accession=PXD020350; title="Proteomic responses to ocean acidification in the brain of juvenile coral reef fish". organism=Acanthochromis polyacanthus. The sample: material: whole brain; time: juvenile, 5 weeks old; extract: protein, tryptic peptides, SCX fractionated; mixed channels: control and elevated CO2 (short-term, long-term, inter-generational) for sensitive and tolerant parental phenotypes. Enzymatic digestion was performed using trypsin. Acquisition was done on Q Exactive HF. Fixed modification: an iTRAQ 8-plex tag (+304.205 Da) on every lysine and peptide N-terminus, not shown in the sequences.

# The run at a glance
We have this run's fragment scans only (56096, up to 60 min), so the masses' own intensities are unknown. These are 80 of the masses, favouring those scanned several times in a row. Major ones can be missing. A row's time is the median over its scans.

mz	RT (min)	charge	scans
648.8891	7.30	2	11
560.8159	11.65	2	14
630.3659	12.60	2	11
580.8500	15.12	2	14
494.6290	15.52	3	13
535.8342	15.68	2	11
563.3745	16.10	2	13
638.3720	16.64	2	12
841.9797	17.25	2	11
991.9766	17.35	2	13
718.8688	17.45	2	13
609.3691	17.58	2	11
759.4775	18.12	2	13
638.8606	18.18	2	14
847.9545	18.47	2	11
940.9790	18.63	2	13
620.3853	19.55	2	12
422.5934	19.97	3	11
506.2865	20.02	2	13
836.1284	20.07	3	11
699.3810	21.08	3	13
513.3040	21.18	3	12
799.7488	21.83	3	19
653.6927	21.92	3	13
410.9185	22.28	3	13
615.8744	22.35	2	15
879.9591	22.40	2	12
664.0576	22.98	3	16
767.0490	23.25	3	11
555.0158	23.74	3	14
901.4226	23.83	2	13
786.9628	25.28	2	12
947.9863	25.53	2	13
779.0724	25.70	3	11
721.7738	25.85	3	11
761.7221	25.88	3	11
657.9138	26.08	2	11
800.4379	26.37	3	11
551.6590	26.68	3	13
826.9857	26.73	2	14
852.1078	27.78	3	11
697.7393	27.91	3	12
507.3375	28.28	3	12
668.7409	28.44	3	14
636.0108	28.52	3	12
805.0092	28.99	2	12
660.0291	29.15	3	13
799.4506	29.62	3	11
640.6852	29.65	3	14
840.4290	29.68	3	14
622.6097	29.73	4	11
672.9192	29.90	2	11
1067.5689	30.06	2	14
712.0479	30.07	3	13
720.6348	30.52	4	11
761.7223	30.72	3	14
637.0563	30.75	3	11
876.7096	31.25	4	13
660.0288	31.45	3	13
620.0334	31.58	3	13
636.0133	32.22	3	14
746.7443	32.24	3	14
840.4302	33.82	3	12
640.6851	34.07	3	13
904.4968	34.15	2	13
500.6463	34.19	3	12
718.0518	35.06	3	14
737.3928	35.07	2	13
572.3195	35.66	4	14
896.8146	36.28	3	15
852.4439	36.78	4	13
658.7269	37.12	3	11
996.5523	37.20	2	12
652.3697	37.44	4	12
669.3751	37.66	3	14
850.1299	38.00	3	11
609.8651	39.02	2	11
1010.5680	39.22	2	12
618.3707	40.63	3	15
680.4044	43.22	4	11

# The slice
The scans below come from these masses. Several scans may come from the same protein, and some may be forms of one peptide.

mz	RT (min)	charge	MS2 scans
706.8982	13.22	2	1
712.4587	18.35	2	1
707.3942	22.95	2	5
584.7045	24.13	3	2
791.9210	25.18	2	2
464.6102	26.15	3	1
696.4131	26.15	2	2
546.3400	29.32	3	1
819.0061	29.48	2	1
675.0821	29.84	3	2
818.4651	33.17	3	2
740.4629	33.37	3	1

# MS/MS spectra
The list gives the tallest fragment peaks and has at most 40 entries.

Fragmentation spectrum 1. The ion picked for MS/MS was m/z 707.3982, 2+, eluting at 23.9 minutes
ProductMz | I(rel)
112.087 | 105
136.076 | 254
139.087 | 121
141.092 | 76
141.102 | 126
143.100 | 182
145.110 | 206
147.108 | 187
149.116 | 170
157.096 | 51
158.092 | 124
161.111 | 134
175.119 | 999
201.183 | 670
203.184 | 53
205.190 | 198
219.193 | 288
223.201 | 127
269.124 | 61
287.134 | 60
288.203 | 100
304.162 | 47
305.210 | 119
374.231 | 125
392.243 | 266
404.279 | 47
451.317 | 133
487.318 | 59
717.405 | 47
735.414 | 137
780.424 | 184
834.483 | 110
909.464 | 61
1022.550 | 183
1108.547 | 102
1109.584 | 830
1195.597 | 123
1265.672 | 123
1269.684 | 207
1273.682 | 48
Fragment annotation: 175.119 = y1 +R | 304.162 = y2 +E | 780.424 = y6 | 909.464 = y7 +E | 1022.550 = y8 +L | 392.243 = b1 +S | 735.414 = b4 +LET | 834.483 = b5 +V | 158.092 = y1-NH3 | 287.134 = y2-NH3 | 487.318 = b2-H2O | 717.405 = b4-H2O | 112.087 = R-NH3 immonium | 136.076 = Y immonium | 305.210 = tag ion
Candidate: SLETVYLER - secure, 99%
Source protein: Protein phosphatase 1 regulatory subunit 7 (A0A3Q1GTM3)

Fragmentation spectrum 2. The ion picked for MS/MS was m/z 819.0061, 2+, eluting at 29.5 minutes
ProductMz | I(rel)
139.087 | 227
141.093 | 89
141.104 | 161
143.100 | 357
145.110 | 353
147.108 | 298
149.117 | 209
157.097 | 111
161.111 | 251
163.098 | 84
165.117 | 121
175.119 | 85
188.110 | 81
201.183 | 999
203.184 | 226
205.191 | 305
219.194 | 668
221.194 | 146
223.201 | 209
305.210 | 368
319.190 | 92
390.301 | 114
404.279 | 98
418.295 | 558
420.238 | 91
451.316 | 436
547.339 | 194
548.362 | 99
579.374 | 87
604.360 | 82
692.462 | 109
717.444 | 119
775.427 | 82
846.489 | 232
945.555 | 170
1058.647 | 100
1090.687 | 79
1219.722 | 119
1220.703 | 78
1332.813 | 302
Fragment annotation: 451.316 = y1 +K | 579.374 = y2 +Q | 692.462 = y3 +L | 1090.687 = y7 | 1219.722 = y8 +E | 418.295 = b1 +I | 547.339 = b2 +E | 604.360 = b3 +G | 717.444 = b4 +L | 846.489 = b5 +E | 945.555 = b6 +V | 1058.647 = b7 +L | 390.301 = a1 | 305.210 = tag ion
Candidate: IEGLEVLQK - secure, 99%
Source protein: Protein phosphatase 1 regulatory subunit 7 (A0A3Q1GTM3)

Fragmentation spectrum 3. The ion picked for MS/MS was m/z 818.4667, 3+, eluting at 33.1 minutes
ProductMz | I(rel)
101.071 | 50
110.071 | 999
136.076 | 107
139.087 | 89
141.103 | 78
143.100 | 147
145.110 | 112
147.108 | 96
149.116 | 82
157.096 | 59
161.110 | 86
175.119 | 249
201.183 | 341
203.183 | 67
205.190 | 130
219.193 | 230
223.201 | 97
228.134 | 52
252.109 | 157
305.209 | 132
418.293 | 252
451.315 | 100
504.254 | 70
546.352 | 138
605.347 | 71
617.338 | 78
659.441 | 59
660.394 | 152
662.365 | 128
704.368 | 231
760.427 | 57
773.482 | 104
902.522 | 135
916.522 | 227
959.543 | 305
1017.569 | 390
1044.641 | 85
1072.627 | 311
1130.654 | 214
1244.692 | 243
Fragment annotation: 175.119 = y1 +R | 504.254 = y4 +QSN | 617.338 = y5 +I | 704.368 = y6 +S | 916.522 = y8 +VL | 1017.569 = y9 +T | 1130.654 = y10 +L | 1244.692 = y11 +N | 418.293 = b1 +L | 546.352 = b2 +Q | 660.394 = b3 +N | 773.482 = b4 +L | 902.522 = b5 +E | 959.543 = b6 +G | 1072.627 = b7 +L | 605.347 = b8 2+ +H | 662.365 = b9 2+ +N | 760.427 = b11-H2O 2+ | 1044.641 = a7 | 228.134 = internal NL | 252.109 = internal HN | 101.071 = Q immonium | 110.071 = H immonium
Candidate: LQNLEGLHNLTVLSIQSNR - secure, 99%
Source protein: Protein phosphatase 1 regulatory subunit 7 (A0A3Q1GTM3)

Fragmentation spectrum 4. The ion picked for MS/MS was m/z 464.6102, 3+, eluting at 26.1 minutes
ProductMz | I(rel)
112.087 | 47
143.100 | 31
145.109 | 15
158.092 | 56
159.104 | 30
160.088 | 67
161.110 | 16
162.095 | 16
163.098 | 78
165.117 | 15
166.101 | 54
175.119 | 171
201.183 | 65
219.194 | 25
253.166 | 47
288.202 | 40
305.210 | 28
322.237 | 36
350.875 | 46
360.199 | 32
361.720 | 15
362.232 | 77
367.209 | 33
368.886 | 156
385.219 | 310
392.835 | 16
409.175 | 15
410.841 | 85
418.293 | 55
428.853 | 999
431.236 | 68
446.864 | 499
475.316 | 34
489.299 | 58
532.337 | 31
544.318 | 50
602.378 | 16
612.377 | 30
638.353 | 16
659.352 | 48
Fragment annotation: 175.119 = y1 +R | 360.199 = y3 +AN | 431.236 = y4 +A | 544.318 = y5 +I | 659.352 = y6 +D | 418.293 = b1 +L | 158.092 = y1-NH3 | 602.378 = b3-H2O | 112.087 = R-NH3 immonium | 305.210 = tag ion
Candidate: LTTLDIAANR - probable, 90%
Source protein: Protein phosphatase 1 regulatory subunit 7 (A0A3Q1GTM3)

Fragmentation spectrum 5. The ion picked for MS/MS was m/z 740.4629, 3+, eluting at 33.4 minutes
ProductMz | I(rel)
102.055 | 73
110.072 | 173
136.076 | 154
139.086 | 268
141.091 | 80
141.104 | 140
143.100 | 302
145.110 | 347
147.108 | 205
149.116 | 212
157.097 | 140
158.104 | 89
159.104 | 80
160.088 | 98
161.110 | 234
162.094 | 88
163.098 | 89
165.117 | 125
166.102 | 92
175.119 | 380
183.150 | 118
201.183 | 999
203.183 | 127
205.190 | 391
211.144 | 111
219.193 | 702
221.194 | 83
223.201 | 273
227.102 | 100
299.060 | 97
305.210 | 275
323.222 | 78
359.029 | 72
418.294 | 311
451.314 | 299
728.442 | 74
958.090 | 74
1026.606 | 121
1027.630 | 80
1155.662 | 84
Fragment annotation: 175.119 = y1 +R | 728.442 = y6 | 1026.606 = y9 +GLQ | 1155.662 = y10 +E | 418.294 = b1 +I | 958.090 = b12-NH3 2+ | 102.055 = E immonium
Candidate: ITKIEGLQNLVNLR - probable, 90%
Source protein: Protein phosphatase 1 regulatory subunit 7 (A0A3Q1GTM3)

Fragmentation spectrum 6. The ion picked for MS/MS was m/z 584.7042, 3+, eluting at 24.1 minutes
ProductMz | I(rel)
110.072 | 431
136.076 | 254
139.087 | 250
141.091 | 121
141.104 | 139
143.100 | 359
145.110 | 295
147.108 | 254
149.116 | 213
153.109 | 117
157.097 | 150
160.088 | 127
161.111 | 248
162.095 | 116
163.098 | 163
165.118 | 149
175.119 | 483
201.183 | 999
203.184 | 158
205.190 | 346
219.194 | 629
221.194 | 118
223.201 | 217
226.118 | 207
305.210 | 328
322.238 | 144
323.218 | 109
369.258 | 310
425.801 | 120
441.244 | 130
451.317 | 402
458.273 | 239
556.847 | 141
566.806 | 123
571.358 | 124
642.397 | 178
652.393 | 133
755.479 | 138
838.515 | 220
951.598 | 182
Fragment annotation: 175.119 = y1 +R | 458.273 = y4 +PSV | 571.358 = y5 +L | 642.397 = y6 +A | 755.479 = y7 +L | 369.258 = b1 2+ +K | 425.801 = b2 2+ +I | 441.244 = y4-NH3 | 838.515 = y8-CH4SO | 951.598 = y9-CH4SO | 305.210 = tag ion
Candidate: KIM[+15.9949]LALPSVR - secure, 99%
Source protein: Protein phosphatase 1 regulatory subunit 7 (A0A3Q1GTM3)

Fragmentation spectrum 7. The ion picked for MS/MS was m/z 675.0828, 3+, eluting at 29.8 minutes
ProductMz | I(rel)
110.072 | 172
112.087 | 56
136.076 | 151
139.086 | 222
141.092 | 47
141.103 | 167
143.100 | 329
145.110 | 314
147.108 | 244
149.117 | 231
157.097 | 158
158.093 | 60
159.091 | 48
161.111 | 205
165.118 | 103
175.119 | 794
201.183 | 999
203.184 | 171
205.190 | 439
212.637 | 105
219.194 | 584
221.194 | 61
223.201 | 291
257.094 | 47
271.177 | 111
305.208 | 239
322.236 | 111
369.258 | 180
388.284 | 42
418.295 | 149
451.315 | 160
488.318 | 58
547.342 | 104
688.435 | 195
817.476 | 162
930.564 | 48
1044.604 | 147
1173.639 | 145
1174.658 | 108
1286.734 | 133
Fragment annotation: 175.119 = y1 +R | 488.318 = y4 +SLL | 688.435 = y6 +SL | 817.476 = y7 +E | 930.564 = y8 +L | 1044.604 = y9 +N | 1173.639 = y10 +E | 1286.734 = y11 +I | 369.258 = b1 2+ +K | 547.342 = b4 2+ +IEN | 158.093 = y1-NH3 | 271.177 = y2-NH3 | 112.087 = R-NH3 immonium
Candidate: KIENLESLSLLR - secure, 99%
Source protein: Protein phosphatase 1 regulatory subunit 7 (A0A3Q1GTM3)

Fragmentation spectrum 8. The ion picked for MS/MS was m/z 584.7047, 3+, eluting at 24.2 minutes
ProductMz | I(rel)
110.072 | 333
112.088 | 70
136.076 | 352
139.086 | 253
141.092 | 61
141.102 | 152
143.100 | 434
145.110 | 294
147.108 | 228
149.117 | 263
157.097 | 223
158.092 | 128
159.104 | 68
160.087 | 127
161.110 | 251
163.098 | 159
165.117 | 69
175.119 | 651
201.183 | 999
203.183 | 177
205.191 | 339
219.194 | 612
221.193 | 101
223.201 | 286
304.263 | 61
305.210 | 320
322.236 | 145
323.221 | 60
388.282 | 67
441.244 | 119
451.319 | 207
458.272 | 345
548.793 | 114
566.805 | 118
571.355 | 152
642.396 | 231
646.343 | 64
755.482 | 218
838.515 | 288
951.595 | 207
Same precursor as scan 6 and at about the same time. The peaks in common include that scan's y1, y4, y5, y6 and y7.
Fragment annotation: 175.119 = y1 +R | 458.272 = y4 +PSV | 571.355 = y5 +L | 642.396 = y6 +A | 755.482 = y7 +L | 158.092 = y1-NH3 | 441.244 = y4-NH3 | 838.515 = y8-CH4SO | 951.595 = y9-CH4SO | 112.088 = R-NH3 immonium | 305.210 = tag ion
Candidate: KIM[+15.9949]LALPSVR - secure, 99%
Source protein: Protein phosphatase 1 regulatory subunit 7 (A0A3Q1GTM3)

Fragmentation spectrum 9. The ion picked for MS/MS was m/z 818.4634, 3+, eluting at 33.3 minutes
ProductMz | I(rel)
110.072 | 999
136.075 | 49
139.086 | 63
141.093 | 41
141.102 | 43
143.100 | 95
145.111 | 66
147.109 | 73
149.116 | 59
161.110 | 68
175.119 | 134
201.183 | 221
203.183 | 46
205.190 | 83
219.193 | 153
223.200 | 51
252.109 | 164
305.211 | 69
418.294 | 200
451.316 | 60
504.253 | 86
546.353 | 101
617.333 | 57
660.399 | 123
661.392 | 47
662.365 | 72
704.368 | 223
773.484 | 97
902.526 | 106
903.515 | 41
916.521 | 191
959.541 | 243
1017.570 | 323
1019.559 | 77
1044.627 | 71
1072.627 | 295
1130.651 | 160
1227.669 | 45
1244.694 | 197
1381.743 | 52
The same precursor as scan 3 and at about the same time. The peaks in common include scan 3's y1, y4, y5, y6, y8, y9, y10 and y11.
Fragment annotation: 175.119 = y1 +R | 504.253 = y4 +QSN | 617.333 = y5 +I | 704.368 = y6 +S | 916.521 = y8 +VL | 1017.570 = y9 +T | 1130.651 = y10 +L | 1244.694 = y11 +N | 1381.743 = y12 +H | 418.294 = b1 +L | 546.353 = b2 +Q | 660.399 = b3 +N | 773.484 = b4 +L | 902.526 = b5 +E | 959.541 = b6 +G | 1072.627 = b7 +L | 662.365 = b9 2+ +HN | 1227.669 = y11-NH3 | 1044.627 = a7 | 252.109 = internal HN | 110.072 = H immonium | 305.211 = tag ion
Candidate: LQNLEGLHNLTVLSIQSNR - secure, 99%
Source protein: Protein phosphatase 1 regulatory subunit 7 (A0A3Q1GTM3)

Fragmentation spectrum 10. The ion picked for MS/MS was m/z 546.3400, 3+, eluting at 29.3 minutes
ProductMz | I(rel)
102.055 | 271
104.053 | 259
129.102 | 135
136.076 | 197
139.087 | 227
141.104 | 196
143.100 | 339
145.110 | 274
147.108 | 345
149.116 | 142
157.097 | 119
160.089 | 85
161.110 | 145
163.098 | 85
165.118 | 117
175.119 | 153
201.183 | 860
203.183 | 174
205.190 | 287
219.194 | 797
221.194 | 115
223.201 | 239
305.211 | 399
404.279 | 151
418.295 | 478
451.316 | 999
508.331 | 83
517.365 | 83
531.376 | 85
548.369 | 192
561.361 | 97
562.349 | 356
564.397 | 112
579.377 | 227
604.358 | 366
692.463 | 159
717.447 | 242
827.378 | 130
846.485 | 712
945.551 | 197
Same neutral mass as scan 2, at another charge and at about the same time. Recurring here: scan 2's b1, b3, b4, b5, b6, y1, y2 and y3.
Fragment annotation: 451.316 = y1 +K | 579.377 = y2 +Q | 692.463 = y3 +L | 418.295 = b1 +I | 604.358 = b3 +EG | 717.447 = b4 +L | 846.485 = b5 +E | 945.551 = b6 +V | 561.361 = y2-H2O | 562.349 = y2-NH3 | 508.331 = y6-H2O 2+ | 102.055 = E immonium | 305.211 = tag ion
Candidate: IEGLEVLQK - secure, 99%
Source protein: Protein phosphatase 1 regulatory subunit 7 (A0A3Q1GTM3)

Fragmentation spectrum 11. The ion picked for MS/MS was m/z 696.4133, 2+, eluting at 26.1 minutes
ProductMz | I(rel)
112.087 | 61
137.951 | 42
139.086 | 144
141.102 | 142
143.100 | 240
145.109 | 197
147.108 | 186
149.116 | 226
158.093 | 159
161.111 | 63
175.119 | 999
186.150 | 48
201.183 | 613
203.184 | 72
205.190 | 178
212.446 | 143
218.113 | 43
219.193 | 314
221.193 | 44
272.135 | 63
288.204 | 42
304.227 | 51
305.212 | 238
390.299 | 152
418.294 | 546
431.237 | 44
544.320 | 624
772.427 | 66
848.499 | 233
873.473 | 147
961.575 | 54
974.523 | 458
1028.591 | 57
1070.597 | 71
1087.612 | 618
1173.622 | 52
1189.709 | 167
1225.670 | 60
The same neutral mass as scan 4, in a different charge state and at about the same time. Shared peaks include scan 4's b1, y1, y4 and y5.
Fragment annotation: 175.119 = y1 +R | 431.237 = y4 +AAN | 544.320 = y5 +I | 772.427 = y7 +LD | 873.473 = y8 +T | 974.523 = y9 +T | 418.294 = b1 +L | 848.499 = b5 | 961.575 = b6 +I | 158.093 = y1-NH3 | 272.135 = y2-NH3 | 390.299 = a1 | 112.087 = R-NH3 immonium | 305.212 = tag ion
Candidate: LTTLDIAANR - secure, 99%
Source protein: Protein phosphatase 1 regulatory subunit 7 (A0A3Q1GTM3)

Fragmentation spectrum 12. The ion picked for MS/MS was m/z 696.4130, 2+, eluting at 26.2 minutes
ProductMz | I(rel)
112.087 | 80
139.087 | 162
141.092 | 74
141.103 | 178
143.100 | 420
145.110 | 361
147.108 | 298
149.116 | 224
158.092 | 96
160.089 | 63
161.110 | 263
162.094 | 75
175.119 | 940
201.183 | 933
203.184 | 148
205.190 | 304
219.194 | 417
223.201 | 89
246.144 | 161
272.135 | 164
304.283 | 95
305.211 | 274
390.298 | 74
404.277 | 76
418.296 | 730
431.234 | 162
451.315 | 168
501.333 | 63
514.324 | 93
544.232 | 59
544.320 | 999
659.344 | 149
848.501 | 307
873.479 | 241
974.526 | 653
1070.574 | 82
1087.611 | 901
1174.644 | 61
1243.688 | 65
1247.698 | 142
Same precursor as scan 11 and at about the same time. Recurring here: scan 11's b1, b5, y1, y4, y5, y8 and y9.
Fragment annotation: 175.119 = y1 +R | 431.234 = y4 +AAN | 544.320 = y5 +I | 659.344 = y6 +D | 873.479 = y8 +TL | 974.526 = y9 +T | 418.296 = b1 +L | 848.501 = b5 | 158.092 = y1-NH3 | 272.135 = y2-NH3 | 501.333 = b2-H2O | 390.298 = a1 | 112.087 = R-NH3 immonium | 305.211 = tag ion
Candidate: LTTLDIAANR - secure, 99%
Source protein: Protein phosphatase 1 regulatory subunit 7 (A0A3Q1GTM3)

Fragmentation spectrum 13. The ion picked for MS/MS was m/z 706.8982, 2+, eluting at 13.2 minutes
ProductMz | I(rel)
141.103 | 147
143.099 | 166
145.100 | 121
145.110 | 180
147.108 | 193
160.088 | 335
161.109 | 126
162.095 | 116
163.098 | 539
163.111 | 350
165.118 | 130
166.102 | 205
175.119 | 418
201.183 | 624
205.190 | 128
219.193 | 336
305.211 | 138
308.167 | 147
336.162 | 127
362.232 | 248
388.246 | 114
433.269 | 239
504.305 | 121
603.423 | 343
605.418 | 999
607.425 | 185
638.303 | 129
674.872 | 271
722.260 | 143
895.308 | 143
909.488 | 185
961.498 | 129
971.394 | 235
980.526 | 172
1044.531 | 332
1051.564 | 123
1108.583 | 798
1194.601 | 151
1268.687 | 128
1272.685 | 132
Fragment annotation: 175.119 = y1 +R | 909.488 = y9 | 980.526 = y10 +A | 1051.564 = y11 +A | 362.232 = b1 +G | 433.269 = b2 +A | 504.305 = b3 +A | 305.211 = tag ion
Candidate: GAAGPQGLQGPR - probable, 90%
Source protein: Collagen type II alpha 1 chain (A0A3Q1GLL7)

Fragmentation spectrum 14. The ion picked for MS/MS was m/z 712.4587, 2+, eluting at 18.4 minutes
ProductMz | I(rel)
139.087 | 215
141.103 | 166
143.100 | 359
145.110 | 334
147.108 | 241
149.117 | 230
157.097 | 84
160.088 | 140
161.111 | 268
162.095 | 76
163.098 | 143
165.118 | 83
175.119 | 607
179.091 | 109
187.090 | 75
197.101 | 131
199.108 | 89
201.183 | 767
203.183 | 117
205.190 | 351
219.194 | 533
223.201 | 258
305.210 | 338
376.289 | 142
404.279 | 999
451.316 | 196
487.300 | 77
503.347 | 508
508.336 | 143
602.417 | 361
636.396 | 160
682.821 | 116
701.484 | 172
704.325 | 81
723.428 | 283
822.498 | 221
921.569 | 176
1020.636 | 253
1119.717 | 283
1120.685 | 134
Fragment annotation: 451.316 = y1 +K | 508.336 = y2 +G | 636.396 = y4 +GA | 723.428 = y5 +S | 822.498 = y6 +V | 921.569 = y7 +V | 1020.636 = y8 +V | 404.279 = b1 +V | 503.347 = b2 +V | 602.417 = b3 +V | 701.484 = b4 +V | 376.289 = a1 | 305.210 = tag ion
Candidate: VVVVSGAGK - secure, 99%
Source protein: Enoyl CoA hydratase 1, peroxisomal (A0A3Q1F8S0)

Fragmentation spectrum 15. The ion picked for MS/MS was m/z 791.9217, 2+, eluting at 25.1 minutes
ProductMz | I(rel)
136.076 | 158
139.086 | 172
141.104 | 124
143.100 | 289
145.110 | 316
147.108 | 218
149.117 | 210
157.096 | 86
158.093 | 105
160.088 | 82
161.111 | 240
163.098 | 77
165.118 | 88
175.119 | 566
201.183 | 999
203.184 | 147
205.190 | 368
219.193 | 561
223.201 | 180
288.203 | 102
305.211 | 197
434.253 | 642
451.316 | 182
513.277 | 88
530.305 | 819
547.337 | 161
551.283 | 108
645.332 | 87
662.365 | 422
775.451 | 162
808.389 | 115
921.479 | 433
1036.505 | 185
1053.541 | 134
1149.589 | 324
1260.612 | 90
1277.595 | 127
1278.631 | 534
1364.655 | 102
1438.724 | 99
Fragment annotation: 175.119 = y1 +R | 288.203 = y2 +I | 530.305 = y4 +NQ | 645.332 = y5 +D | 808.389 = y6 +Y | 921.479 = y7 +L | 1036.505 = y8 +D | 1149.589 = y9 +L | 434.253 = b1 +E | 547.337 = b2 +L | 662.365 = b3 +D | 775.451 = b4 +L | 1053.541 = b6 +YD | 158.093 = y1-NH3 | 513.277 = y4-NH3 | 136.076 = Y immonium | 305.211 = tag ion
Candidate: ELDLYDNQIR - secure, 99%
Source protein: Protein phosphatase 1 regulatory subunit 7 (A0A3Q1GTM3)

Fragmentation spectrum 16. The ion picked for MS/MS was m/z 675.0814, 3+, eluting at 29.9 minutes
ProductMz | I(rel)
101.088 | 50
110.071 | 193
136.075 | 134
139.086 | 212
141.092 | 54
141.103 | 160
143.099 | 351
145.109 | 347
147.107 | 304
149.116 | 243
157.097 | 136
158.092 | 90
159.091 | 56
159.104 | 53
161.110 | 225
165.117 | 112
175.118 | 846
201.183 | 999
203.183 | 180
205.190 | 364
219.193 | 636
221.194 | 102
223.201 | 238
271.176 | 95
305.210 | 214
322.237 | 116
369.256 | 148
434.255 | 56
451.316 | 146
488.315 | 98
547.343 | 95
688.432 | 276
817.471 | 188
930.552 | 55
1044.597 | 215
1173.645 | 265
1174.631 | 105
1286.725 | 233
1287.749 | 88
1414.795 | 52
Same precursor as scan 7 and at about the same time. Recurring here: that scan's y1, y4, y6, y7, y8, y9, y10 and y11.
Fragment annotation: 175.118 = y1 +R | 488.315 = y4 +SLL | 688.432 = y6 +SL | 817.471 = y7 +E | 930.552 = y8 +L | 1044.597 = y9 +N | 1173.645 = y10 +E | 1286.725 = y11 +I | 369.256 = b1 2+ +K | 547.343 = b4 2+ +IEN | 158.092 = y1-NH3 | 271.176 = y2-NH3 | 305.210 = tag ion
Candidate: KIENLESLSLLR - secure, 99%
Source protein: Protein phosphatase 1 regulatory subunit 7 (A0A3Q1GTM3)

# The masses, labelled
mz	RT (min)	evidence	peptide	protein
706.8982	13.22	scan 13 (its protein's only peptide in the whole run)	GAAGPQGLQGPR	Collagen type II alpha 1 chain (A0A3Q1GLL7) (rests on one peptide)
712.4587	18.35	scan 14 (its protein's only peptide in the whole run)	VVVVSGAGK	Enoyl CoA hydratase 1, peroxisomal (A0A3Q1F8S0) (rests on one peptide)
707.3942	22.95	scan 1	SLETVYLER	Protein phosphatase 1 regulatory subunit 7 (A0A3Q1GTM3)
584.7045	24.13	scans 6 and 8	KIM[+15.9949]LALPSVR	Protein phosphatase 1 regulatory subunit 7 (A0A3Q1GTM3)
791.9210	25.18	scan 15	ELDLYDNQIR	Protein phosphatase 1 regulatory subunit 7 (A0A3Q1GTM3)
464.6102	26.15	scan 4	LTTLDIAANR	Protein phosphatase 1 regulatory subunit 7 (A0A3Q1GTM3)
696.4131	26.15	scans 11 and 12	LTTLDIAANR	Protein phosphatase 1 regulatory subunit 7 (A0A3Q1GTM3)
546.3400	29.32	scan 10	IEGLEVLQK	Protein phosphatase 1 regulatory subunit 7 (A0A3Q1GTM3)
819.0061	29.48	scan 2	IEGLEVLQK	Protein phosphatase 1 regulatory subunit 7 (A0A3Q1GTM3)
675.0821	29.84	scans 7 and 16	KIENLESLSLLR	Protein phosphatase 1 regulatory subunit 7 (A0A3Q1GTM3)
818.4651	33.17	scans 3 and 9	LQNLEGLHNLTVLSIQSNR	Protein phosphatase 1 regulatory subunit 7 (A0A3Q1GTM3)
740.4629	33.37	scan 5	ITKIEGLQNLVNLR	Protein phosphatase 1 regulatory subunit 7 (A0A3Q1GTM3)

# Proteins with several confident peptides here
- Scans 1, 2, 3, 4, 5, 6, 7, 8, 9, 10, 11, 12, 15 and 16: 8 peptides of Protein phosphatase 1 regulatory subunit 7 (A0A3Q1GTM3). These scans cover residues 76-84, 97-118, 208-240, 261-270, 307-315 and 327-336 of its 345 residues.